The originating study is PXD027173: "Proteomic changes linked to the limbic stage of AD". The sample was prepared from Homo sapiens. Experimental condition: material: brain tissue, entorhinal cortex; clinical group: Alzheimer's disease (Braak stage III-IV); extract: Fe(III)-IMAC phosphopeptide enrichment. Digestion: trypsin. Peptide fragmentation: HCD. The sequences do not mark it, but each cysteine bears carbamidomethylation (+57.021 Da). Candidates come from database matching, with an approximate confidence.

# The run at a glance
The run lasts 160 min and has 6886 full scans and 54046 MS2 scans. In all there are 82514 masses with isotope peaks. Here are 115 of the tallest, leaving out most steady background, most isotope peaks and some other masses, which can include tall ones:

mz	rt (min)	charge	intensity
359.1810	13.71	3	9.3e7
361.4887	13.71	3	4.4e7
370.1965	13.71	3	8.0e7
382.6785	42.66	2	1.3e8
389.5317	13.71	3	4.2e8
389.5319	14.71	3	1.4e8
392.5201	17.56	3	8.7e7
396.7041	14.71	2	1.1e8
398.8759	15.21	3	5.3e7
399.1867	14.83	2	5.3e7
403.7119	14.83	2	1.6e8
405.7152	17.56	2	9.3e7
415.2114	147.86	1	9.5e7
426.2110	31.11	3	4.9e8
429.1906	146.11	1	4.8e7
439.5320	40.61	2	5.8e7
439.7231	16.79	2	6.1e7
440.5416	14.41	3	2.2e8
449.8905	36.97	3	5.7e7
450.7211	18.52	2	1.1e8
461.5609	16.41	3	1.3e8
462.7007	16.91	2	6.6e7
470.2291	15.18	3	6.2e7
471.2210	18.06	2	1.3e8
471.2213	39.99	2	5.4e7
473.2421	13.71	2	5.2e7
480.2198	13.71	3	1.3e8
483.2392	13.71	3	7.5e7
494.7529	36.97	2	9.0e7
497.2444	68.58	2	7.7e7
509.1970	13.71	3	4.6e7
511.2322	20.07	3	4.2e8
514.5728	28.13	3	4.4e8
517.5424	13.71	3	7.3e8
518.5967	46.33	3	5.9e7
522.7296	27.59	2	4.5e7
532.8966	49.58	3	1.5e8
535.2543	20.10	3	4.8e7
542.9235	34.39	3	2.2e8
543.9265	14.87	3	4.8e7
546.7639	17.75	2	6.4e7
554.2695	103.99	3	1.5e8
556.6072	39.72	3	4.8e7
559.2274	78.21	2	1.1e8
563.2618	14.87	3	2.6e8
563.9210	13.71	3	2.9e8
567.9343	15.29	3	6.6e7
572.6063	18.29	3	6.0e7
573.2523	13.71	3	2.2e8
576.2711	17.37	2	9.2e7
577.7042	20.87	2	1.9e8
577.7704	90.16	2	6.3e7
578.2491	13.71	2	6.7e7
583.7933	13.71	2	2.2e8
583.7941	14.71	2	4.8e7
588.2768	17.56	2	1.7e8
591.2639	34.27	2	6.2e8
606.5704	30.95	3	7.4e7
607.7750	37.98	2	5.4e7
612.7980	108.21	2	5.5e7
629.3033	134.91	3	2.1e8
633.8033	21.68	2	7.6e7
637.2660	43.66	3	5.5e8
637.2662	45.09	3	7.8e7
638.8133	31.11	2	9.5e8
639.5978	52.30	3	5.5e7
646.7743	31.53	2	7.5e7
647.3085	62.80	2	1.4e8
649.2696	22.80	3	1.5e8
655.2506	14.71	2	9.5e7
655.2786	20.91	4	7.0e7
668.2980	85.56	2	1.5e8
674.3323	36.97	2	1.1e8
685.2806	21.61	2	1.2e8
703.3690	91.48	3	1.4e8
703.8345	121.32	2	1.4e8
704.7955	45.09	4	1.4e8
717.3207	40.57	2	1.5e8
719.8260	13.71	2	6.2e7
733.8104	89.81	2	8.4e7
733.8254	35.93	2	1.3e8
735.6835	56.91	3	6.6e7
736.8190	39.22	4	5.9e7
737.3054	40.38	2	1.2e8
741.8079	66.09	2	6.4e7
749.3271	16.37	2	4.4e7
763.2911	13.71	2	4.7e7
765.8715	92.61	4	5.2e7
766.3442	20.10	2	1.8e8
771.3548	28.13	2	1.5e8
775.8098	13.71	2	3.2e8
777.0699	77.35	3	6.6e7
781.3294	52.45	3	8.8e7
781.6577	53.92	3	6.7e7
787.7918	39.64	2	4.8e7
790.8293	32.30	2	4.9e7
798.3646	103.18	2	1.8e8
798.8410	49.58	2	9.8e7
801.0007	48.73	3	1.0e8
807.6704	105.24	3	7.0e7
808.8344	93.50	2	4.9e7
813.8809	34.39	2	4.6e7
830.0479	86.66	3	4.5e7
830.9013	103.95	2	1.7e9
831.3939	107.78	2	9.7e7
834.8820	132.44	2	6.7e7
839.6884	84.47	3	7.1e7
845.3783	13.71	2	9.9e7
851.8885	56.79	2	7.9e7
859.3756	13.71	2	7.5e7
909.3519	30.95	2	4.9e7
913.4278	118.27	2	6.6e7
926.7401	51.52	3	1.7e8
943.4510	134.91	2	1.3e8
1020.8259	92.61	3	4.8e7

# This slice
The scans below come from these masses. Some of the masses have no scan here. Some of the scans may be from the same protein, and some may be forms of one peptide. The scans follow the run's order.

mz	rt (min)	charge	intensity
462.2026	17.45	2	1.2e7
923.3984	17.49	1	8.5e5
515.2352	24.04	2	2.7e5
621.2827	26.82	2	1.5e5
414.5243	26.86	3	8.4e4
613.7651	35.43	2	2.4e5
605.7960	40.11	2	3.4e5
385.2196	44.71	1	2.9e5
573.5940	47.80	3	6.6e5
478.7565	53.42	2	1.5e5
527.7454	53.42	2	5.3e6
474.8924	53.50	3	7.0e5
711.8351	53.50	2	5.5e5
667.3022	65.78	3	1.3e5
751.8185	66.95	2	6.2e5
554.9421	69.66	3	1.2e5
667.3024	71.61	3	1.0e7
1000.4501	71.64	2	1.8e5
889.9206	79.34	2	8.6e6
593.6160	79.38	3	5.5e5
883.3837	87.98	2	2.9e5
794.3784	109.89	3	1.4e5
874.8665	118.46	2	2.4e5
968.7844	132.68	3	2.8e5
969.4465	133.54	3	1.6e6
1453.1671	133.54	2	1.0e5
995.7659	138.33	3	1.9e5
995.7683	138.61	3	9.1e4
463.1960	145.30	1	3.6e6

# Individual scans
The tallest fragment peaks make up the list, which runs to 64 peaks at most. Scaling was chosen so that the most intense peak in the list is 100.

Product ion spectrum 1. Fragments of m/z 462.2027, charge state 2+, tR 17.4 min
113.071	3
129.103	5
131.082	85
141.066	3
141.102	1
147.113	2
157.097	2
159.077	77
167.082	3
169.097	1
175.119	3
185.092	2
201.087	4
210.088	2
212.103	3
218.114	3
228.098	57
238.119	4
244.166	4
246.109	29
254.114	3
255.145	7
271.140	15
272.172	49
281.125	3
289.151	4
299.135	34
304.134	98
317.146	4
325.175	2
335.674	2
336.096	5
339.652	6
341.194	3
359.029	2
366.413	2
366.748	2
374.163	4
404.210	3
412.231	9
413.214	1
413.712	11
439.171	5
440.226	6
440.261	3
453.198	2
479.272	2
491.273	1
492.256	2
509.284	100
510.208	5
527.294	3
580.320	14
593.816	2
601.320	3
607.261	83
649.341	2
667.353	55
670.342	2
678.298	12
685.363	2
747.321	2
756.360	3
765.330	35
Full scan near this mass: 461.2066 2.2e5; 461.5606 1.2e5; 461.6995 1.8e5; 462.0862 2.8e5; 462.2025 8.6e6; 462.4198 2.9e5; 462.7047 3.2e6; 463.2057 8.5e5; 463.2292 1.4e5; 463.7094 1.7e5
Suggested sequence: SASAPAS(+79.97)PR
Match confidence: 99%
Protein: Catenin delta-2 (CTNND2, Q9UQB3)
Peaks accounted for:
175.119 → y_1
272.172 → y_2
439.171 → y_3
510.208 → y_4
607.261 → y_5
304.134 → y_5(2+)
678.298 → y_6
339.652 → y_6(2+)
765.330 → y_7
159.077 → b_2
246.109 → b_3
317.146 → b_4
255.145 → y_2-NH3
341.194 → y_3-H3PO4
412.231 → y_4-H3PO4
509.284 → y_5-H3PO4
580.320 → y_6-H3PO4
667.353 → y_7-H3PO4
747.321 → y_7-H2O
374.163 → y_7-H2O(2+)
141.066 → b_2-H2O
228.098 → b_3-H2O
299.135 → b_4-H2O
131.082 → a_2
218.114 → a_3
289.151 → a_4
413.214 → parent-H3PO4(2+)
453.198 → parent-H2O(2+)
141.102 → internal AP-CO
169.097 → internal AP
336.096 → internal PAS(+79.97)

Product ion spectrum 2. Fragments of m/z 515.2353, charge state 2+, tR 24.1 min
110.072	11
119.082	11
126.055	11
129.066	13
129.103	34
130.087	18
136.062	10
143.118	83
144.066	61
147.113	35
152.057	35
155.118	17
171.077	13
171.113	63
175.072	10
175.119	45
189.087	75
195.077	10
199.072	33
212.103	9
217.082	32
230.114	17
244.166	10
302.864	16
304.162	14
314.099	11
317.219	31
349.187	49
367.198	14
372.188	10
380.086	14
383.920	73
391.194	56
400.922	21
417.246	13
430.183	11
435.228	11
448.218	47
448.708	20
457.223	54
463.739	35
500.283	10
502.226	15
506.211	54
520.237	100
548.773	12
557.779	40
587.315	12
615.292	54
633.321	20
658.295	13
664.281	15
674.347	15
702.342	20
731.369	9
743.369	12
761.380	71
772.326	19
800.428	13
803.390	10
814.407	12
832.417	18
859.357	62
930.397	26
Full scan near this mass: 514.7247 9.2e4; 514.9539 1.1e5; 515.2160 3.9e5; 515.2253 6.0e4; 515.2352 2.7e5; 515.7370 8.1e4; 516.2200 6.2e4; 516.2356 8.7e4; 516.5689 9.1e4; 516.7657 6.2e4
Suggested sequence: VASSST(+79.97)IER
Match confidence: 65%
Close rivals: VASSS(+79.97)TIER (confidence 30%)
Protein: Catenin delta-2 (CTNND2, Q9UQB3)
Fragments explained for the first candidate:
175.119 → y_1
304.162 → y_2
417.246 → y_3
772.326 → y_6
859.357 → y_7
430.183 → y_7(2+)
930.397 → y_8
171.113 → b_2
500.283 → y_4-H3PO4
587.315 → y_5-H3PO4
674.347 → y_6-H3PO4
761.380 → y_7-H3PO4
832.417 → y_8-H3PO4
143.118 → a_2

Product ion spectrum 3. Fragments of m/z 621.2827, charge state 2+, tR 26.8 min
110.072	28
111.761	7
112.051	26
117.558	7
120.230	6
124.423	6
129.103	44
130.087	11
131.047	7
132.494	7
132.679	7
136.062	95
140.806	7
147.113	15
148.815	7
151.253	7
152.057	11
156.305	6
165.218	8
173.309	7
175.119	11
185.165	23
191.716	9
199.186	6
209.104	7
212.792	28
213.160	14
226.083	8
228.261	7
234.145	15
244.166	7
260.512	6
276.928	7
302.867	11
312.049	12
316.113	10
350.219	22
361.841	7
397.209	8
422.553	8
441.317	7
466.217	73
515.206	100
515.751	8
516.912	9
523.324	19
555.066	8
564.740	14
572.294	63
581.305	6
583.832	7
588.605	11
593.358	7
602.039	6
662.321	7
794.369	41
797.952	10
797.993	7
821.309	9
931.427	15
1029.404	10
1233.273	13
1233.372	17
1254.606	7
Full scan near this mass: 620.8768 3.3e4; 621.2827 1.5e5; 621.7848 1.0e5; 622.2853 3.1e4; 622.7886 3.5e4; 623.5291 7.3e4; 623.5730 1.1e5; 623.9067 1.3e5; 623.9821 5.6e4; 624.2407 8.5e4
Suggested sequence: LVHAS(+79.97)EQYSK
Match confidence: 99%
Protein: Catenin delta-2 (CTNND2, Q9UQB3)
Peaks accounted for:
147.113 → y_1
234.145 → y_2
397.209 → y_3
821.309 → y_6
1029.404 → y_8
515.206 → y_8(2+)
564.740 → y_9(2+)
213.160 → b_2
350.219 → b_3
129.103 → y_1-H2O
130.087 → y_1-NH3
794.369 → y_7-H3PO4
931.427 → y_8-H3PO4
466.217 → y_8-H3PO4(2+)
515.751 → y_9-H3PO4(2+)
185.165 → a_2
572.294 → parent-H3PO4(2+)
209.104 → internal HA
110.072 → imm(H)

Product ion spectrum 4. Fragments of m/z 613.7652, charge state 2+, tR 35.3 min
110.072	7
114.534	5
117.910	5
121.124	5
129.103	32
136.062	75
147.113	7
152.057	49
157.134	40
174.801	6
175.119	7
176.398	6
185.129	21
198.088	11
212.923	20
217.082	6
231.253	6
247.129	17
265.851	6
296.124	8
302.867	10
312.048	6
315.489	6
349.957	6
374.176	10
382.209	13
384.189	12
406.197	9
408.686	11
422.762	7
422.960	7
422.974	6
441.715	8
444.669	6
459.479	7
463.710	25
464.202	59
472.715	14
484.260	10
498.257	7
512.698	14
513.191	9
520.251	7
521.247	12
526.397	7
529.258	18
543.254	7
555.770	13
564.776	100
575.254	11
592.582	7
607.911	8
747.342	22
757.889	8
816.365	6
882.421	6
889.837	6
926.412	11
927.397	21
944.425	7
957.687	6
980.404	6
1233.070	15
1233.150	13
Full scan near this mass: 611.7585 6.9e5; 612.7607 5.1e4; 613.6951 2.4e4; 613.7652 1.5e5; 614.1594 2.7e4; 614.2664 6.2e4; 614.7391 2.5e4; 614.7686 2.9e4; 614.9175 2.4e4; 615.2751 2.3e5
Suggested sequence: ALQS(+79.97)PEHHID
Match confidence: 99%
Protein: Catenin delta-2 (CTNND2, Q9UQB3)
Peaks accounted for:
247.129 → y_2
384.189 → y_3
521.247 → y_4
747.342 → y_6
374.176 → y_6(2+)
185.129 → b_2
980.404 → b_8
816.365 → y_7-H3PO4
408.686 → y_7-H3PO4(2+)
944.425 → y_8-H3PO4
472.715 → y_8-H3PO4(2+)
512.698 → y_8-H2O(2+)
513.191 → y_8-NH3(2+)
529.258 → y_9-H3PO4(2+)
382.209 → b_4-H3PO4
882.421 → b_8-H3PO4
441.715 → b_8-H3PO4(2+)
498.257 → b_9-H3PO4(2+)
157.134 → a_2
564.776 → parent-H3PO4(2+)
110.072 → imm(H)

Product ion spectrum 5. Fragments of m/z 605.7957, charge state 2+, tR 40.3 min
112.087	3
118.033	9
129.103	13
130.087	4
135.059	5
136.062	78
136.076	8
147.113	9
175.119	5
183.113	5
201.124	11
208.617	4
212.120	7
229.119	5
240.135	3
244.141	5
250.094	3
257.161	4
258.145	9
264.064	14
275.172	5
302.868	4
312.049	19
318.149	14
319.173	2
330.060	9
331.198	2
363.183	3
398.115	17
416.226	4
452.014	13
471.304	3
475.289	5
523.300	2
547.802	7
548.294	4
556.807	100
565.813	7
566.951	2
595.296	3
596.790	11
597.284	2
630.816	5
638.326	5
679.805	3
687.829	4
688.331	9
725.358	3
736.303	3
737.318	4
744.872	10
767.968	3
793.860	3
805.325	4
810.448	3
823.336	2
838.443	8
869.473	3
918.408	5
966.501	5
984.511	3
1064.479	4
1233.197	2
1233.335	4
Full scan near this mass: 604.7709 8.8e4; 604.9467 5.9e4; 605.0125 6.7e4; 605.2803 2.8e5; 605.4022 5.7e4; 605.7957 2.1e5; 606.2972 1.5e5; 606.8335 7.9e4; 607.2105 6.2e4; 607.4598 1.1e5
Suggested sequence: RSPS(+79.97)IDSIQK
Match confidence: 90%
Close rivals: RS(+79.97)PSIDSIQK (confidence 10%)
Protein: Catenin delta-2 (CTNND2, Q9UQB3) (or a close relative)
Fragments explained for the first candidate:
147.113 → y_1
275.172 → y_2
475.289 → y_4
244.141 → b_2
736.303 → b_6
823.336 → b_7
1064.479 → b_9
129.103 → y_1-H2O
130.087 → y_1-NH3
257.161 → y_2-H2O
258.145 → y_2-NH3
869.473 → y_8-H3PO4
523.300 → b_5-H3PO4
638.326 → b_6-H3PO4
725.358 → b_7-H3PO4
805.325 → b_7-H2O
363.183 → b_7-H3PO4(2+)
838.443 → b_8-H3PO4
918.408 → b_8-H2O
966.501 → b_9-H3PO4
556.807 → parent-H3PO4(2+)
596.790 → parent-H2O(2+)
597.284 → parent-NH3(2+)
112.087 → imm(R-NH3)

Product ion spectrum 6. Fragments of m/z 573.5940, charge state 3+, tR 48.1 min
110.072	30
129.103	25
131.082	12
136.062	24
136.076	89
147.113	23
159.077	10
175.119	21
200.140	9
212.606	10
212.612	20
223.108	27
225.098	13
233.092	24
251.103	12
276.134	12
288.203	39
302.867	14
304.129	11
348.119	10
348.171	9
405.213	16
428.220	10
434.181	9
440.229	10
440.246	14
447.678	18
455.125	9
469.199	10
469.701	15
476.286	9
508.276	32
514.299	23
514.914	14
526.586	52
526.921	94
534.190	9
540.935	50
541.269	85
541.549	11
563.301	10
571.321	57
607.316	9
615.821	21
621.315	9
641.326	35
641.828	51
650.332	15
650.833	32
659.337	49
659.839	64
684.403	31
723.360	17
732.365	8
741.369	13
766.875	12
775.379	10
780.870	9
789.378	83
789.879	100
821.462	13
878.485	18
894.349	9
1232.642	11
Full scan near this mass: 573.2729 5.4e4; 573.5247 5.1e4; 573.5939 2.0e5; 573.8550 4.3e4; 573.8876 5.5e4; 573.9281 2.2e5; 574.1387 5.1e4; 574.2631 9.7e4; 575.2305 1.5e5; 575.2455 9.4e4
Suggested sequence: ASYS(+79.97)SQHGHLGPELR
Match confidence: 70%
Close rivals: AS(+79.97)YSSQHGHLGPELR (confidence 25%)
Protein: Catenin delta-2 (CTNND2, Q9UQB3)
Fragments explained for the first candidate:
175.119 → y_1
288.203 → y_2
514.299 → y_4
571.321 → y_5
684.403 → y_6
821.462 → y_7
878.485 → y_8
508.276 → y_9(2+)
615.821 → y_11(2+)
159.077 → b_2
563.301 → y_10-H2O(2+)
650.332 → y_12-H3PO4(2+)
775.379 → y_14-H3PO4(2+)
304.129 → b_3-H2O
469.199 → b_9-H3PO4(2+)
131.082 → a_2
540.935 → parent-H3PO4(3+)
110.072 → imm(H)
136.076 → imm(Y)
541.269 → parent-H3PO4(3+) isotope

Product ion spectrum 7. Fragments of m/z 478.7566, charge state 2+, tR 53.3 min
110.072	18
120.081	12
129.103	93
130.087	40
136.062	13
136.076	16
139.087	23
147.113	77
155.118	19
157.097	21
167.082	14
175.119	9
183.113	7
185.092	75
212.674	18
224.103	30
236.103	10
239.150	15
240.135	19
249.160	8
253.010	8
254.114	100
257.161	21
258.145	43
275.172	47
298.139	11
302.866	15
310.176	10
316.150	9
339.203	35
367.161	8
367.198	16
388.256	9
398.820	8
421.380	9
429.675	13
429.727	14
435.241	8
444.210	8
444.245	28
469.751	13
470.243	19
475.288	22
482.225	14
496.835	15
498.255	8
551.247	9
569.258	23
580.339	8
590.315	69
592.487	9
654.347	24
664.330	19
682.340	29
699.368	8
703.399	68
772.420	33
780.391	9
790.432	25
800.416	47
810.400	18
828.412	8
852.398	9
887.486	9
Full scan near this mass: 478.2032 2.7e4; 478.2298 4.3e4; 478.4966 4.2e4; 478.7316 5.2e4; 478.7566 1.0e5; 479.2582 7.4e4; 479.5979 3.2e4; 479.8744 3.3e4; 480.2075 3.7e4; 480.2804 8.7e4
Relative to scan 5, this peptide measures about 254.08 Da lighter. Shared peaks include scan 5's y_1, y_2 and y_4. Moved by the same mass: scan 5's b_6 to 482.225 (b_5 here), b_7 to 569.258 (b_6 here), b_9 to 810.400 (b_8 here).
Suggested sequence: S(-18.01)PSIDSIQK
Match confidence: 85%
Protein: Catenin delta-2 (CTNND2, Q9UQB3) (or a close relative)
Peaks accounted for:
147.113 → y_1
275.172 → y_2
388.256 → y_3
475.288 → y_4
590.315 → y_5
703.399 → y_6
790.432 → y_7
887.486 → y_8
444.245 → y_8(2+)
167.082 → b_2
254.114 → b_3
367.198 → b_4
482.225 → b_5
569.258 → b_6
682.340 → b_7
810.400 → b_8
129.103 → y_1-H2O
130.087 → y_1-NH3
257.161 → y_2-H2O
258.145 → y_2-NH3
772.420 → y_7-H2O
435.241 → y_8-H2O(2+)
236.103 → b_3-H2O
551.247 → b_6-H2O
664.330 → b_7-H2O
139.087 → a_2
339.203 → a_4
654.347 → a_7
469.751 → parent-H2O(2+)
470.243 → parent-NH3(2+)
157.097 → internal PS-CO
185.092 → internal PS
298.139 → internal SID-H2O
316.150 → internal SID
444.210 → internal DSIQ

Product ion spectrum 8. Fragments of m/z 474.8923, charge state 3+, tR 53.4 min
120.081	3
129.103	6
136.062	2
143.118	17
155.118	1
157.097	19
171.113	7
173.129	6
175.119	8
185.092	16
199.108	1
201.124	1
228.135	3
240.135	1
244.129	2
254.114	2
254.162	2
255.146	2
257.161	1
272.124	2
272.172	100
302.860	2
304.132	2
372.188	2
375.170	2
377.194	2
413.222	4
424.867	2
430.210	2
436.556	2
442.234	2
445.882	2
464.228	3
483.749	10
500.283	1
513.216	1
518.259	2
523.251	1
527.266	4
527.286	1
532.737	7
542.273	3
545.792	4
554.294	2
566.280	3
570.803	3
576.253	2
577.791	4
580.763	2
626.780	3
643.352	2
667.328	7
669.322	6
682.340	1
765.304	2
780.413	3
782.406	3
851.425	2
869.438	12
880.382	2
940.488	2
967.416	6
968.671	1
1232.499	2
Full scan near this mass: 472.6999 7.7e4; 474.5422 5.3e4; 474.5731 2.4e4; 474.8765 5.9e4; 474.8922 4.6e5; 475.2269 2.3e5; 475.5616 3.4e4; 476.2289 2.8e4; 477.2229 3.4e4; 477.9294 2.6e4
Suggested sequence: SPSIDS(+79.97)IQKDPR
Match confidence: 98%
Protein: Catenin delta-2 (CTNND2, Q9UQB3) (or a close relative)
Peaks accounted for:
175.119 → y_1
272.172 → y_2
643.352 → y_5
445.882 → y_11(3+)
185.092 → b_2
272.124 → b_3
576.253 → b_10(2+)
254.162 → y_2-H2O
255.146 → y_2-NH3
940.488 → y_8-H3PO4
527.286 → y_9-H3PO4(2+)
570.803 → y_10-H3PO4(2+)
254.114 → b_3-H2O
682.340 → b_7-H3PO4
527.266 → b_10-H3PO4(2+)
157.097 → a_2
244.129 → a_3
442.234 → parent-H3PO4(3+)
173.129 → internal SI-CO
201.124 → internal SI
257.161 → internal QK
372.188 → internal QKD

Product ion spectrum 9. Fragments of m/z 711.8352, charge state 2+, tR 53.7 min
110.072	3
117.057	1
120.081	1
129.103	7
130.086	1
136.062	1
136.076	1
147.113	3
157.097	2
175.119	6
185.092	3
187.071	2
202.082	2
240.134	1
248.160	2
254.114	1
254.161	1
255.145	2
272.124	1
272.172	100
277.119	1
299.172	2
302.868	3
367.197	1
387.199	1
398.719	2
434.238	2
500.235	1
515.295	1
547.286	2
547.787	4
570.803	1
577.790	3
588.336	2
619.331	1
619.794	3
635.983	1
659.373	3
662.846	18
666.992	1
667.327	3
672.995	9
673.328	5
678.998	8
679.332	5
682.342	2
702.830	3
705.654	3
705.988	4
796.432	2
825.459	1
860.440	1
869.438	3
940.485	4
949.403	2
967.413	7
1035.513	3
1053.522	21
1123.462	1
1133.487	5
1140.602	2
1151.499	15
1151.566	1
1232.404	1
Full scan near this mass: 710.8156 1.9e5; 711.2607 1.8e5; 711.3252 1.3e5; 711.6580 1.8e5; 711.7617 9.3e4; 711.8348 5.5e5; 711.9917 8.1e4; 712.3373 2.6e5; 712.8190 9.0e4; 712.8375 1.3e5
Same neutral mass as scan 8, at another charge and at about the same time. Recurring here: scan 8's b_2, b_3, y_1 and y_2.
Suggested sequence: SPSIDS(+79.97)IQKDPR
Match confidence: 99%
Protein: Catenin delta-2 (CTNND2, Q9UQB3) (or a close relative)
Peaks accounted for:
175.119 → y_1
272.172 → y_2
387.199 → y_3
515.295 → y_4
619.794 → y_10(2+)
185.092 → b_2
272.124 → b_3
500.235 → b_5
1151.499 → b_10
254.161 → y_2-H2O
255.145 → y_2-NH3
825.459 → y_7-H3PO4
940.485 → y_8-H3PO4
1140.602 → y_10-H3PO4
570.803 → y_10-H3PO4(2+)
619.331 → y_11-H3PO4(2+)
254.114 → b_3-H2O
367.197 → b_4-H2O
682.342 → b_7-H3PO4
1053.522 → b_10-H3PO4
1133.487 → b_10-H2O
157.097 → a_2
662.846 → parent-H3PO4(2+)
702.830 → parent-H2O(2+)

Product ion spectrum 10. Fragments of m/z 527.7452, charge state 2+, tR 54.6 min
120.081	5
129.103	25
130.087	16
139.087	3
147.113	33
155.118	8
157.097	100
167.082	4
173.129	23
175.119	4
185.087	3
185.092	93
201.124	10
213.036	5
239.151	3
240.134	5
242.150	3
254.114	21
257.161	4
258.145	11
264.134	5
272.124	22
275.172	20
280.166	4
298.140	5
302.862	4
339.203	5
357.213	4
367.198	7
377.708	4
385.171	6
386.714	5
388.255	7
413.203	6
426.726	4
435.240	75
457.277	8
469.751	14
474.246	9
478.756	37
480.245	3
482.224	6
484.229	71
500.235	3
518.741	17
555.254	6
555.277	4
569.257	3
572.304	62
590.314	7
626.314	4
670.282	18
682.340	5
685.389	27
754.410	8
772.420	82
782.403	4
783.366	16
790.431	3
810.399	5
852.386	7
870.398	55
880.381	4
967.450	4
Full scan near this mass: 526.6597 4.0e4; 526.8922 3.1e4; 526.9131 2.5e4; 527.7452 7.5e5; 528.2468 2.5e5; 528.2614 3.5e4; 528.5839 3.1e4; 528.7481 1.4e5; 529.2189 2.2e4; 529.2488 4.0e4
Relative to scan 8, this peptide measures about 368.18 Da lighter. The peaks in common include that scan's b_2 and b_3. Moved by the same mass: that scan's y_5 to 275.172 (y_2 here).
Suggested sequence: SPSIDS(+79.97)IQK
Match confidence: 99%
Protein: Catenin delta-2 (CTNND2, Q9UQB3) (or a close relative)
Peaks accounted for:
147.113 → y_1
275.172 → y_2
388.255 → y_3
555.254 → y_4
670.282 → y_5
783.366 → y_6
870.398 → y_7
967.450 → y_8
484.229 → y_8(2+)
185.092 → b_2
272.124 → b_3
500.235 → b_5
129.103 → y_1-H2O
130.087 → y_1-NH3
257.161 → y_2-H2O
258.145 → y_2-NH3
457.277 → y_4-H3PO4
572.304 → y_5-H3PO4
685.389 → y_6-H3PO4
772.420 → y_7-H3PO4
852.386 → y_7-H2O
386.714 → y_7-H3PO4(2+)
435.240 → y_8-H3PO4(2+)
167.082 → b_2-H2O
254.114 → b_3-H2O
367.198 → b_4-H2O
482.224 → b_5-H2O
569.257 → b_6-H3PO4
682.340 → b_7-H3PO4
810.399 → b_8-H3PO4
157.097 → a_2
478.756 → parent-H3PO4(2+)
518.741 → parent-H2O(2+)
173.129 → internal SI-CO
201.124 → internal SI
242.150 → internal IQ
413.203 → internal PSID

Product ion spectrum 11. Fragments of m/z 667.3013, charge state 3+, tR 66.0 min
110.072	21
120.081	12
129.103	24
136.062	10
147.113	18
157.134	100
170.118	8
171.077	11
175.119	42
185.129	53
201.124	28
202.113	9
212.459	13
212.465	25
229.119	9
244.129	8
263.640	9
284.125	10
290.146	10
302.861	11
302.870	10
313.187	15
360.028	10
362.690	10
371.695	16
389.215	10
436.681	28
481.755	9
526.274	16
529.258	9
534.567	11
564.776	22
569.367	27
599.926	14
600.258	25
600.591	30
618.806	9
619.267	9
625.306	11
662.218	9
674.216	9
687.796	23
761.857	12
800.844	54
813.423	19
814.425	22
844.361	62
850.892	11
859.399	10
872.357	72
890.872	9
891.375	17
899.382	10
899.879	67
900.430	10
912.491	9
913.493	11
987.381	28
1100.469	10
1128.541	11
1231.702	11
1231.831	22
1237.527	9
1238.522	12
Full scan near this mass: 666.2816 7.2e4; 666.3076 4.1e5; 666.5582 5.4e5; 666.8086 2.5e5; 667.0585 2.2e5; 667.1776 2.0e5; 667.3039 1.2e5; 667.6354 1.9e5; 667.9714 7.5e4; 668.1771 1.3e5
Suggested sequence: ALQSPEHHIDPIY(+79.97)EDR
Match confidence: 99%
Protein: Catenin delta-2 (CTNND2, Q9UQB3)
Peaks accounted for:
175.119 → y_1
290.146 → y_2
662.218 → y_4
872.357 → y_6
436.681 → y_6(2+)
987.381 → y_7
1100.469 → y_8
1237.527 → y_9
619.267 → y_9(2+)
687.796 → y_10(2+)
800.844 → y_12(2+)
844.361 → y_13(2+)
185.129 → b_2
313.187 → b_3
900.430 → b_8
1128.541 → b_10
564.776 → b_10(2+)
899.382 → y_14-H2O(2+)
899.879 → y_14-NH3(2+)
157.134 → a_2
201.124 → internal ID-CO
229.119 → internal ID
110.072 → imm(H)
1238.522 → y_9 isotope

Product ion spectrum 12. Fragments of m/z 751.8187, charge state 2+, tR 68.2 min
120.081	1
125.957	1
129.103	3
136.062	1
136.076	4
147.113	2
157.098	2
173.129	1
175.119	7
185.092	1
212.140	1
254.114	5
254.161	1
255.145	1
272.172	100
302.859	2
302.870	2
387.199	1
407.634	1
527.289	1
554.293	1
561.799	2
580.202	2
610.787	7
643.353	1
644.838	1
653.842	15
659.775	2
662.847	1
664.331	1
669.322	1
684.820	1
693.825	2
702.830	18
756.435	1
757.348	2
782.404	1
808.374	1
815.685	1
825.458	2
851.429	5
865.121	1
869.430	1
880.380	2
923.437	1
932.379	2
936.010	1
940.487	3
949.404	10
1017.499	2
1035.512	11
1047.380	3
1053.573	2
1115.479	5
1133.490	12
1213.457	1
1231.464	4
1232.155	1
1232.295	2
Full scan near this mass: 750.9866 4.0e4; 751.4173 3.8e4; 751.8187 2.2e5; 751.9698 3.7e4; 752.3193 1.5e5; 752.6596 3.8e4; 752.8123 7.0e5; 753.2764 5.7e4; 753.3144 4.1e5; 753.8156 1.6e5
Compared with scan 9, the neutral mass is about 79.97 Da heavier. Recurring here: scan 9's b_2, y_1, y_2 and y_3. Moved by the same mass, divided by the ion's charge: scan 9's b_5 to 580.202, b_10 to 1231.464, y_10(2+) to 659.775.
Suggested sequence: SPS(+79.97)IDS(+79.97)IQKDPR
Match confidence: 99%
Protein: Catenin delta-2 (CTNND2, Q9UQB3) (or a close relative)
Peaks accounted for:
175.119 → y_1
272.172 → y_2
387.199 → y_3
643.353 → y_5
756.435 → y_6
923.437 → y_7
659.775 → y_10(2+)
185.092 → b_2
580.202 → b_5
1231.464 → b_10
254.161 → y_2-H2O
255.145 → y_2-NH3
825.458 → y_7-H3PO4
940.487 → y_8-H3PO4
1053.573 → y_9-H3PO4
527.289 → y_9-H3PO4(2+)
610.787 → y_10-H3PO4(2+)
254.114 → b_3-H3PO4
1133.490 → b_10-H3PO4
1213.457 → b_10-H2O
157.098 → a_2
702.830 → parent-H3PO4(2+)

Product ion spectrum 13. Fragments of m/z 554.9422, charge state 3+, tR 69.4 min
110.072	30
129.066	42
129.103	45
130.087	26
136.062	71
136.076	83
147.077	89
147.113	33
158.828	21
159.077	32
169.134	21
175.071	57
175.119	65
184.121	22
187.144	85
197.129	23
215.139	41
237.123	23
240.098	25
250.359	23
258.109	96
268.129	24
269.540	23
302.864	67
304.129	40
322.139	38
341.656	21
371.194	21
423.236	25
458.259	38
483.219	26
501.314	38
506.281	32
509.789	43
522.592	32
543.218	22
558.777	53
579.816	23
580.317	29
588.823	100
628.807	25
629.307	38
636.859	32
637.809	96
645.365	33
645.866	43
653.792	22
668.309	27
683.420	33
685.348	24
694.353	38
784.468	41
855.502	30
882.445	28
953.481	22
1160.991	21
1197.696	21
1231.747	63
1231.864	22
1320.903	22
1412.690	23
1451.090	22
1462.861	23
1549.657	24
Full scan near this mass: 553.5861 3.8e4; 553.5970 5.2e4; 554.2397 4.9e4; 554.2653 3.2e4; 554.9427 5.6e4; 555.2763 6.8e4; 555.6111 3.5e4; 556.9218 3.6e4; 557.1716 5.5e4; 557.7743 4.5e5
Suggested sequence: SSTIGTYATLS(+79.97)PTKR
Match confidence: 99%
Protein: Catenin delta-2 (CTNND2, Q9UQB3)
Peaks accounted for:
175.119 → y_1
501.314 → y_4
668.309 → y_5
882.445 → y_7
953.481 → y_8
558.777 → y_9(2+)
637.809 → y_11(2+)
694.353 → y_12(2+)
175.071 → b_2
683.420 → y_6-H3PO4
784.468 → y_7-H3PO4
855.502 → y_8-H3PO4
509.789 → y_9-H3PO4(2+)
588.823 → y_11-H3PO4(2+)
628.807 → y_11-H2O(2+)
645.365 → y_12-H3PO4(2+)
685.348 → y_12-H2O(2+)
258.109 → b_3-H2O
371.194 → b_4-H2O
147.077 → a_2
159.077 → internal GT
187.144 → internal TI-CO
197.129 → internal TI-H2O
215.139 → internal TI
304.129 → internal GTY-H2O
322.139 → internal GTY
136.076 → imm(Y)
629.307 → y_11-H2O(2+) isotope
645.866 → y_12-H3PO4(2+) isotope

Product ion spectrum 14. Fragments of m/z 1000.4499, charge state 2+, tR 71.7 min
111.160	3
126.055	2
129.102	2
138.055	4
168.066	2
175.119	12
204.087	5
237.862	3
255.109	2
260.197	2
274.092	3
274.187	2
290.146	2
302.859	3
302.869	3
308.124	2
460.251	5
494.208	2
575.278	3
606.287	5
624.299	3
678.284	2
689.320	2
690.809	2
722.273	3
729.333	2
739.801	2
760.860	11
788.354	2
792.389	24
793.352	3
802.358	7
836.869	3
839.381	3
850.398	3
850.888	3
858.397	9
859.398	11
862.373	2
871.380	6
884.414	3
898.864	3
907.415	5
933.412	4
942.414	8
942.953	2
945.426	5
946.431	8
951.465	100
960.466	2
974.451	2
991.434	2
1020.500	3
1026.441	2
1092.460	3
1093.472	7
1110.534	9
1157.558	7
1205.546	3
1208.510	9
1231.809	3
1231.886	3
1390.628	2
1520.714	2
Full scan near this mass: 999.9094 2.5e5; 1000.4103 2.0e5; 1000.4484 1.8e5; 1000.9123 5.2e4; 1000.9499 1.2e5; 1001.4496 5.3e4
Compared with scan 4, the neutral mass is about 773.37 Da heavier. Moved by the same mass, divided by the ion's charge: scan 4's y_2 to 1020.500 (y_8 here), y_3 to 1157.558 (y_9 here), y_6 to 1520.714 (y_12 here), y_6(2+) to 760.860 (y_12(2+) here).
Suggested sequence: ALQS(+79.97)PEHHIDPIYEDR
Match confidence: 99%
Protein: Catenin delta-2 (CTNND2, Q9UQB3)
Peaks accounted for:
175.119 → y_1
290.146 → y_2
792.389 → y_6
907.415 → y_7
1020.500 → y_8
1157.558 → y_9
1520.714 → y_12
760.860 → y_12(2+)
1208.510 → b_10
859.398 → y_14-H3PO4(2+)
1110.534 → b_10-H3PO4
951.465 → parent-H3PO4(2+)
729.333 → internal PEHHID

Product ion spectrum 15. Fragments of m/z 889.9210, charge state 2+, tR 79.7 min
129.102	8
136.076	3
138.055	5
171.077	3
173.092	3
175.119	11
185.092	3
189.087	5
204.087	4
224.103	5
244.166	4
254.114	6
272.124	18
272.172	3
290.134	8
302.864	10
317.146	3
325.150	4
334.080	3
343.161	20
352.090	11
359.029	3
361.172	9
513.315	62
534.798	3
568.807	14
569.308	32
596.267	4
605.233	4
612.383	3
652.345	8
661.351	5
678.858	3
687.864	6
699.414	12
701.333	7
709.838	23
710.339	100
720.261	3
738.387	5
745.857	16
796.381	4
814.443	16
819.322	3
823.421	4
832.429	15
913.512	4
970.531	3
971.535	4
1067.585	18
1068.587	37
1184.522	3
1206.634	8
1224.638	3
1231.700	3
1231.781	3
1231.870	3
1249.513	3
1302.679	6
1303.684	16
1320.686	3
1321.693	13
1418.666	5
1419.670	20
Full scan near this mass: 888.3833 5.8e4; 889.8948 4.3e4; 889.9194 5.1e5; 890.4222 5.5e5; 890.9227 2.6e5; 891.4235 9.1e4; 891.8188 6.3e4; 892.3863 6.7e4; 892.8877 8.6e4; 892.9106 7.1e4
Suggested sequence: TSTAPSS(+79.97)PGVDSVPLQR
Match confidence: 95%
Protein: Catenin delta-2 (CTNND2, Q9UQB3)
Peaks accounted for:
175.119 → y_1
513.315 → y_4
612.383 → y_5
699.414 → y_6
814.443 → y_7
913.512 → y_8
970.531 → y_9
1067.585 → y_10
1418.666 → y_13
709.838 → y_13(2+)
189.087 → b_2
290.134 → b_3
361.172 → b_4
568.807 → y_11-H3PO4(2+)
1320.686 → y_13-H3PO4
171.077 → b_2-H2O
272.124 → b_3-H2O
343.161 → b_4-H2O
334.080 → internal PSS(+79.97)-H2O
352.090 → internal PSS(+79.97)
605.233 → internal PSS(+79.97)PGV
971.535 → y_9 isotope

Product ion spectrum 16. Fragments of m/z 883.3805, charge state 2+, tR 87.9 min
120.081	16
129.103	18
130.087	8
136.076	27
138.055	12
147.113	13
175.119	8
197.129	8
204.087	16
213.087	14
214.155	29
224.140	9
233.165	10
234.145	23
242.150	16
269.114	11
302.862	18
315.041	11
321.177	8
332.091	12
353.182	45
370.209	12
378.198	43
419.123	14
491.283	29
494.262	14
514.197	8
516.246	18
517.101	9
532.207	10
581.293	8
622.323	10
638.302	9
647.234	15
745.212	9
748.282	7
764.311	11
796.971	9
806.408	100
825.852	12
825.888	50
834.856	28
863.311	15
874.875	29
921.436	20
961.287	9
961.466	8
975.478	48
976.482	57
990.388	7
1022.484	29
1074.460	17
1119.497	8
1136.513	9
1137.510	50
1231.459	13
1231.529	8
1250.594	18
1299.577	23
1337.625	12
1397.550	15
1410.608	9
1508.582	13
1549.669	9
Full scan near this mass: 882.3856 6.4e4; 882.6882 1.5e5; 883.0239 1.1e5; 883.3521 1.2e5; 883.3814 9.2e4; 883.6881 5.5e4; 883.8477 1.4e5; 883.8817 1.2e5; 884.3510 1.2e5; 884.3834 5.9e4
Suggested sequence: QLQYCPS(+79.97)VESPYSK
Match confidence: 85%
Close rivals: QLQYCPSVES(+79.97)PYSK (confidence 15%)
Protein: Catenin delta-2 (CTNND2, Q9UQB3)
Fragments explained for the first candidate:
147.113 → y_1
234.145 → y_2
494.262 → y_4
581.293 → y_5
242.150 → b_2
370.209 → b_3
129.103 → y_1-H2O
130.087 → y_1-NH3
975.478 → y_9-H3PO4
224.140 → b_2-H2O
353.182 → b_3-NH3
516.246 → b_4-NH3
214.155 → a_2
136.076 → imm(Y)
976.482 → y_9-H3PO4 isotope

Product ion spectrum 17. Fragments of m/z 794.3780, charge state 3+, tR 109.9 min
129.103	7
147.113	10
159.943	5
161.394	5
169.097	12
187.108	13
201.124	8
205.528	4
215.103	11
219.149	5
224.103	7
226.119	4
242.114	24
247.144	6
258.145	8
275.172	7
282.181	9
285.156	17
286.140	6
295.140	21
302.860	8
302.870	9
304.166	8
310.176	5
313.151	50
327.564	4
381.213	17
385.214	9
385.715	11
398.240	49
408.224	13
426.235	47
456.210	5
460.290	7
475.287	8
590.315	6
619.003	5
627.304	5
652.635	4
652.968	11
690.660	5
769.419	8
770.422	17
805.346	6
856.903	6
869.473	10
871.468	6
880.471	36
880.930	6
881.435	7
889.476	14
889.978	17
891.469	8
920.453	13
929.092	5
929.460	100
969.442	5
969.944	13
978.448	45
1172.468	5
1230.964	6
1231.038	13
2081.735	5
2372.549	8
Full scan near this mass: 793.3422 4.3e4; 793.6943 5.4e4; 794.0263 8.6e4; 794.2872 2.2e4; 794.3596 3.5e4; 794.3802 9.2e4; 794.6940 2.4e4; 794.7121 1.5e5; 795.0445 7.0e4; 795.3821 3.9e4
Relative to scan 5, the neutral mass is about 1170.54 Da heavier. Shared peaks include that scan's y_1, y_2 and y_4.
Suggested sequence: SGPALPPEGTLARS(+79.97)PS(+79.97)IDSIQK
Match confidence: 70%
Close rivals: SGPALPPEGT(+79.97)LARS(+79.97)PSIDSIQK (confidence 10%); SGPALPPEGT(+79.97)LARSPS(+79.97)IDSIQK (confidence 5%)
Protein: Catenin delta-2 (CTNND2, Q9UQB3)
Fragments explained for the first candidate:
147.113 → y_1
275.172 → y_2
475.287 → y_4
590.315 → y_5
978.448 → y_17(2+)
242.114 → b_3
313.151 → b_4
426.235 → b_5
129.103 → y_1-H2O
258.145 → y_2-NH3
869.473 → y_8-H3PO4
880.930 → y_16-H3PO4(2+)
929.460 → y_17-H3PO4(2+)
969.442 → y_17-H2O(2+)
224.103 → b_3-H2O
295.140 → b_4-H2O
408.224 → b_5-H2O
285.156 → a_4
398.240 → a_5
169.097 → internal PA
201.124 → internal SI
226.119 → internal GPA
282.181 → internal PAL
881.435 → y_16-H3PO4(2+) isotope

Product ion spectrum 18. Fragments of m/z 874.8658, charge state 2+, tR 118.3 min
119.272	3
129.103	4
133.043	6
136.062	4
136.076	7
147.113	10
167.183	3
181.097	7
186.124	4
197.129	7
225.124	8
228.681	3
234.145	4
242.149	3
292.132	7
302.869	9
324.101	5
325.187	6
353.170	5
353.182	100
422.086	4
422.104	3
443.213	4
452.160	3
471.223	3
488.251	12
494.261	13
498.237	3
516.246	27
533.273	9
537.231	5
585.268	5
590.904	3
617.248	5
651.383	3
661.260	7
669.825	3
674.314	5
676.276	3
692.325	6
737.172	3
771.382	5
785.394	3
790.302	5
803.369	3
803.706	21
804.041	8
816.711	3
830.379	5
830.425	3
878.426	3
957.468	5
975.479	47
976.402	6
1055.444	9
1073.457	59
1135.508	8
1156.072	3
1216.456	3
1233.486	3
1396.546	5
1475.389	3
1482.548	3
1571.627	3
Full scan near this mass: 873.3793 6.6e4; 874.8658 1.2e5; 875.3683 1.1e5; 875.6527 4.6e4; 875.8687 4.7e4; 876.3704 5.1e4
Against scan 16, the neutral mass is about 17.03 Da lighter. The peaks in common include scan 16's y_1, y_2 and y_4. Shifted by that mass: that scan's b_2 to 225.124, b_3 to 353.182.
Suggested sequence: (-17.03)-QLQYCPSVES(+79.97)PYSK
Match confidence: 99%
Protein: Catenin delta-2 (CTNND2, Q9UQB3)
Peaks accounted for:
147.113 → y_1
234.145 → y_2
494.261 → y_4
661.260 → y_5
790.302 → y_6
976.402 → y_8
1073.457 → y_9
537.231 → y_9(2+)
1233.486 → y_10
617.248 → y_10(2+)
1396.546 → y_11
225.124 → b_2
353.182 → b_3
516.246 → b_4
676.276 → b_5
129.103 → y_1-H2O
692.325 → y_6-H3PO4
878.426 → y_8-H3PO4
975.479 → y_9-H3PO4
1055.444 → y_9-H2O
1135.508 → y_10-H3PO4
1216.456 → y_10-NH3
498.237 → b_4-H2O
197.129 → a_2
325.187 → a_3
488.251 → a_4
242.149 → internal LQ
292.132 → internal QY
324.101 → internal YC
452.160 → internal QYC
133.043 → imm(C(cam))
136.076 → imm(Y)

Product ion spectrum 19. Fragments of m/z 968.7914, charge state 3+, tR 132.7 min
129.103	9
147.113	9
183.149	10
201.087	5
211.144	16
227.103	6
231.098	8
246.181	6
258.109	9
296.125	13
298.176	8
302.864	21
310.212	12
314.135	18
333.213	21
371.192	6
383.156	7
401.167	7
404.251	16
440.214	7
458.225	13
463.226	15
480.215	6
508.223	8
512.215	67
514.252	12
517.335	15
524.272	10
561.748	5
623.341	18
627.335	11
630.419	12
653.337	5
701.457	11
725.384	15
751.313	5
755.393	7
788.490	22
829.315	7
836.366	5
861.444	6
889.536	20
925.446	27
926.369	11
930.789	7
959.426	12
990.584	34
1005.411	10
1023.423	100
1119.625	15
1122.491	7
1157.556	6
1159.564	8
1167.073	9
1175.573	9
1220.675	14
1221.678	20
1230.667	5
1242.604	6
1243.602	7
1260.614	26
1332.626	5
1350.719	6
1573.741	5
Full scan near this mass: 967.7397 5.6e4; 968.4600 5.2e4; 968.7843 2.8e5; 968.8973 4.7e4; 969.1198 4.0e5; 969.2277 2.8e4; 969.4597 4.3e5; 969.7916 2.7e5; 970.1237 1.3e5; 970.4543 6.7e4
Suggested sequence: TSSLS(+79.97)PGLNTSNGDGSETETTSAILASVK
Match confidence: 45%
Close rivals: TSSLSPGLNTSNGDGS(+79.97)ETETTSAILASVK (confidence 20%); TSS(+79.97)LSPGLNTSNGDGSETETTSAILASVK (confidence 10%); TS(+79.97)SLSPGLNTSNGDGSETETTSAILASVK (confidence 5%)
Protein: Catenin delta-2 (CTNND2, Q9UQB3), if the peptide is right
Fragments explained for the first candidate:
147.113 → y_1
246.181 → y_2
333.213 → y_3
404.251 → y_4
517.335 → y_5
630.419 → y_6
701.457 → y_7
788.490 → y_8
889.536 → y_9
990.584 → y_10
1119.625 → y_11
1220.675 → y_12
129.103 → y_1-H2O
925.446 → y_19-NH3(2+)
258.109 → b_3-H2O
371.192 → b_4-H2O
458.225 → b_5-H3PO4
725.384 → b_8-H3PO4
1221.678 → y_12 isotope

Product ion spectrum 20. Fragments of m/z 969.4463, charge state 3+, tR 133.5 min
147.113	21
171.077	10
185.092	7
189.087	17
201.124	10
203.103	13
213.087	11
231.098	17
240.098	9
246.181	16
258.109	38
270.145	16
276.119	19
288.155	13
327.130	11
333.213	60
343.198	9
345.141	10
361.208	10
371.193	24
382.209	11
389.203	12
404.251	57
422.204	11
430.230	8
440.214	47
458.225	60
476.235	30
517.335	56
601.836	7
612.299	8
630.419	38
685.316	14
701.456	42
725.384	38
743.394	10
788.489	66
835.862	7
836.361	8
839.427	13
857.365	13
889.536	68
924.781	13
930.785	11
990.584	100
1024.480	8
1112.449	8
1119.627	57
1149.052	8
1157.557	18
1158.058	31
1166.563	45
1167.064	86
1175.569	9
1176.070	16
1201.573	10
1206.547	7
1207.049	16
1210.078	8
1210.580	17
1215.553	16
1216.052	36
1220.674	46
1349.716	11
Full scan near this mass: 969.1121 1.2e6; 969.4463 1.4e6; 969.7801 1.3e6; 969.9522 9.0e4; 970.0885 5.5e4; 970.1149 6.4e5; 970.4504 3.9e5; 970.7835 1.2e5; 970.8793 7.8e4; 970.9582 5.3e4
Suggested sequence: TSSLSPGLNTS(+79.97)N(+0.98)GDGSETETTSAILASVK isolated at M+1
Match confidence: 85%
Protein: Catenin delta-2 (CTNND2, Q9UQB3)
Peaks accounted for:
147.113 → y_1
246.181 → y_2
333.213 → y_3
404.251 → y_4
517.335 → y_5
630.419 → y_6
701.456 → y_7
788.489 → y_8
889.536 → y_9
990.584 → y_10
1119.627 → y_11
1220.674 → y_12
1349.716 → y_13
1215.553 → y_24(2+)
189.087 → b_2
276.119 → b_3
389.203 → b_4
476.235 → b_5
743.394 → b_8
601.836 → y_12-H2O(2+)
1166.563 → y_24-H3PO4(2+)
1206.547 → y_24-H2O(2+)
1207.049 → y_24-NH3(2+)
1210.078 → y_25-H3PO4(2+)
171.077 → b_2-H2O
258.109 → b_3-H2O
371.193 → b_4-H2O
458.225 → b_5-H2O
612.299 → b_7-H2O
725.384 → b_8-H2O
839.427 → b_9-H2O
361.208 → a_4
185.092 → internal SP
201.124 → internal SL
203.103 → internal TT
213.087 → internal ET-H2O
231.098 → internal ET
270.145 → internal SSL-H2O
288.155 → internal SSL
382.209 → internal PGLN
1167.064 → y_24-H3PO4(2+) isotope
1210.580 → y_25-H3PO4(2+) isotope
1216.052 → y_24(2+) isotope

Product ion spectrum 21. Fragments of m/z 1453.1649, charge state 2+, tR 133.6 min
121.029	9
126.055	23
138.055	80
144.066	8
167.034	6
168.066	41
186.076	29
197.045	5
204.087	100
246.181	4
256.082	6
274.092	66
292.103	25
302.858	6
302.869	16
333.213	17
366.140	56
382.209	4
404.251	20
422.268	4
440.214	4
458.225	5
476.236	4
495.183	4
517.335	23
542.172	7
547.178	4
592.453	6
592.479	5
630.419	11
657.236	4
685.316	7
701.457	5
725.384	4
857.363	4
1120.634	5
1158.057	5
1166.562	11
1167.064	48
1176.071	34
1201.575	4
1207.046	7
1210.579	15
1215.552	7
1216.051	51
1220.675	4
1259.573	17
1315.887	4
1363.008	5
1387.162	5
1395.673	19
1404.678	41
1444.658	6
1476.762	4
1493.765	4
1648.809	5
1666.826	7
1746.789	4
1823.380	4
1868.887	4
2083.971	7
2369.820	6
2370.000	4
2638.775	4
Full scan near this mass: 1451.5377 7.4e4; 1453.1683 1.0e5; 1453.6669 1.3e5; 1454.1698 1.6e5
Suggested sequence: TSSLSPGLNT(+79.97)SN(+0.98)GDGSETETTSAILASVK
Match confidence: 70%
Close rivals: TSSLSPGLN(+0.98)T(+79.97)SNGDGSETETTSAILASVK (confidence 15%)
Protein: Catenin delta-2 (CTNND2, Q9UQB3)
Fragments explained for the first candidate:
246.181 → y_2
333.213 → y_3
404.251 → y_4
517.335 → y_5
630.419 → y_6
701.457 → y_7
1220.675 → y_12
1493.765 → y_15
1215.552 → y_24(2+)
476.236 → b_5
1166.562 → y_24-H3PO4(2+)
1207.046 → y_24-NH3(2+)
458.225 → b_5-H2O
725.384 → b_8-H2O
1444.658 → parent-NH3(2+)

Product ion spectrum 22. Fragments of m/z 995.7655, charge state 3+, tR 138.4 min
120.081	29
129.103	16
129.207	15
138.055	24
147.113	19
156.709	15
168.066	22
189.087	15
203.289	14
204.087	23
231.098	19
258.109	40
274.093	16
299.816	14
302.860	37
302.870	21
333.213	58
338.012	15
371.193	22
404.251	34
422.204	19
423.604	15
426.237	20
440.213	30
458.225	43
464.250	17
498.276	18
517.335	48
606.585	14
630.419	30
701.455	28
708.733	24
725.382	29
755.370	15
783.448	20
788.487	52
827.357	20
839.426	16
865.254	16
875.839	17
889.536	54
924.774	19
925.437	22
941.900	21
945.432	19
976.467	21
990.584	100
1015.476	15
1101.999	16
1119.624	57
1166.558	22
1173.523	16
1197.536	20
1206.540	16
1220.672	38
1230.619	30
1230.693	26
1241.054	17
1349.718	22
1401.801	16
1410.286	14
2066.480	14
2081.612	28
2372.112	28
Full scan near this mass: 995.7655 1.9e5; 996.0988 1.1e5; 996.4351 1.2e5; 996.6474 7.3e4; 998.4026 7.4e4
Suggested sequence: TSSLS(+79.97)PGLNTS(+79.97)NGDGSETETTSAILASVK isolated at M+1
Match confidence: 35%
Close rivals: TSS(+79.97)LSPGLNTS(+79.97)NGDGSETETTSAILASVK isolated at M+1 (confidence 15%); TSSLS(+79.97)PGLNT(+79.97)SNGDGSETETTSAILASVK isolated at M+1 (confidence 10%); TSSLS(+79.97)PGLNTSNGDGS(+79.97)ETETTSAILASVK isolated at M+1 (confidence 10%)
Protein: Catenin delta-2 (CTNND2, Q9UQB3), if the peptide is right
Fragments explained for the first candidate:
147.113 → y_1
333.213 → y_3
404.251 → y_4
517.335 → y_5
630.419 → y_6
701.455 → y_7
788.487 → y_8
889.536 → y_9
990.584 → y_10
1119.624 → y_11
1220.672 → y_12
1349.718 → y_13
189.087 → b_2
129.103 → y_1-H2O
1206.540 → y_24-NH3(2+)
258.109 → b_3-H2O
371.193 → b_4-H2O
458.225 → b_5-H3PO4
725.382 → b_8-H3PO4
839.426 → b_9-H3PO4
231.098 → internal ET

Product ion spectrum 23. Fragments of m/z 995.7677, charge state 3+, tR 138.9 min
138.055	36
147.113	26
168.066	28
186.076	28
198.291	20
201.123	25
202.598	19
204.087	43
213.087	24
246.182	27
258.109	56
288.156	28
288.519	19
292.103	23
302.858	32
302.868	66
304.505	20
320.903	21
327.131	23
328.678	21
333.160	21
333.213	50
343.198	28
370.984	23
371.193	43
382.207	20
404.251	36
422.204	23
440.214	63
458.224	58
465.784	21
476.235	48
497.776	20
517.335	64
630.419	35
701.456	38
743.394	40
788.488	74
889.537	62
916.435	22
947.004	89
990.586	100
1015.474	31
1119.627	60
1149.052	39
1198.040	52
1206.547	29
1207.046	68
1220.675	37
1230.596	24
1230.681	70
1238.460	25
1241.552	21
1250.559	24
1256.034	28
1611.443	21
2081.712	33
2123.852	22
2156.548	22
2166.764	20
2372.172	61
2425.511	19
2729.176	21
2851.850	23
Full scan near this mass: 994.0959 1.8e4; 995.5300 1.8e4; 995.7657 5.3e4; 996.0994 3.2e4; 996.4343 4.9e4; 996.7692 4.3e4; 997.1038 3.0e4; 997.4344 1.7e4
Suggested sequence: TSSLSPGLNT(+79.97)S(+79.97)N(+0.98)GDGSETETTSAILASVK
Match confidence: 80%
Close rivals: TSSLSPGLN(+0.98)T(+79.97)S(+79.97)NGDGSETETTSAILASVK (confidence 10%)
Protein: Catenin delta-2 (CTNND2, Q9UQB3)
Fragments explained for the first candidate:
147.113 → y_1
246.182 → y_2
333.213 → y_3
404.251 → y_4
517.335 → y_5
630.419 → y_6
701.456 → y_7
788.488 → y_8
889.537 → y_9
990.586 → y_10
1119.627 → y_11
1220.675 → y_12
476.235 → b_5
743.394 → b_8
1206.547 → y_24-H3PO4(2+)
258.109 → b_3-H2O
371.193 → b_4-H2O
458.224 → b_5-H2O
288.156 → internal SSL
382.207 → internal PGLN
1207.046 → y_24-H3PO4(2+) isotope

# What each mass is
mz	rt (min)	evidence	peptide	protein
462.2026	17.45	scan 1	SASAPAS(+79.97)PR	CTNND2
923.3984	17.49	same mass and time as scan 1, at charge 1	SASAPAS(+79.97)PR	CTNND2
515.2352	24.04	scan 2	VASSST(+79.97)IER (site uncertain)	CTNND2
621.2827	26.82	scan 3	LVHAS(+79.97)EQYSK	CTNND2
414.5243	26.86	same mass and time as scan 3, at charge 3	LVHAS(+79.97)EQYSK	CTNND2
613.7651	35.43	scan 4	ALQS(+79.97)PEHHID	CTNND2
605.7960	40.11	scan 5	RSPS(+79.97)IDSIQK (site uncertain)	CTNND2 (or a close relative)
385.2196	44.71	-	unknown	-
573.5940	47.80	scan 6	ASYS(+79.97)SQHGHLGPELR (site uncertain)	CTNND2
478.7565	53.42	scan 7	S(-18.01)PSIDSIQK	CTNND2 (or a close relative)
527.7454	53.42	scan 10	SPSIDS(+79.97)IQK	CTNND2 (or a close relative)
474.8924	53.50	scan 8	SPSIDS(+79.97)IQKDPR	CTNND2 (or a close relative)
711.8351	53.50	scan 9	SPSIDS(+79.97)IQKDPR	CTNND2 (or a close relative)
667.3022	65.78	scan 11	ALQSPEHHIDPIY(+79.97)EDR	CTNND2
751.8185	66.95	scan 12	SPS(+79.97)IDS(+79.97)IQKDPR	CTNND2 (or a close relative)
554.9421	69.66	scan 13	SSTIGTYATLS(+79.97)PTKR	CTNND2
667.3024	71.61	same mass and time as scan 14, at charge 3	ALQS(+79.97)PEHHIDPIYEDR	CTNND2
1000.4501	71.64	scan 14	ALQS(+79.97)PEHHIDPIYEDR	CTNND2
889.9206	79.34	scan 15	TSTAPSS(+79.97)PGVDSVPLQR	CTNND2
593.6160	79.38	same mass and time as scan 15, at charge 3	TSTAPSS(+79.97)PGVDSVPLQR	CTNND2
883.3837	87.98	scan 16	QLQYCPS(+79.97)VESPYSK (site uncertain)	CTNND2
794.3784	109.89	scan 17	SGPALPPEGTLARS(+79.97)PS(+79.97)IDSIQK (site uncertain)	CTNND2
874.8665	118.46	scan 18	(-17.03)-QLQYCPSVES(+79.97)PYSK	CTNND2
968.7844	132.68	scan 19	TSSLS(+79.97)PGLNTSNGDGSETETTSAILASVK (only a guess)	CTNND2, if the peptide is right
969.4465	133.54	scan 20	TSSLSPGLNTS(+79.97)N(+0.98)GDGSETETTSAILASVK isolated at M+1	CTNND2
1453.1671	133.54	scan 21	TSSLSPGLNT(+79.97)SN(+0.98)GDGSETETTSAILASVK (uncertain)	CTNND2
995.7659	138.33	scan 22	TSSLS(+79.97)PGLNTS(+79.97)NGDGSETETTSAILASVK isolated at M+1 (only a guess)	CTNND2, if the peptide is right
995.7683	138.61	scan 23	TSSLSPGLNT(+79.97)S(+79.97)N(+0.98)GDGSETETTSAILASVK (uncertain)	CTNND2
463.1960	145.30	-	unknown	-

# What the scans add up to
- Scans 1, 2, 3, 4, 5, 6, 7, 8, 9, 10, 11, 12, 13, 14, 15, 16, 17, 18, 20, 21 and 23: 14 peptides of Catenin delta-2 (CTNND2, Q9UQB3). These scans cover residues 28-56, 350-374, 397-427, 455-471, 505-543, 1037-1045 and 1070-1078 of its 1225 residues. 3 of the peptides could also come from a close relative. Scans 19 and 22 may belong here too.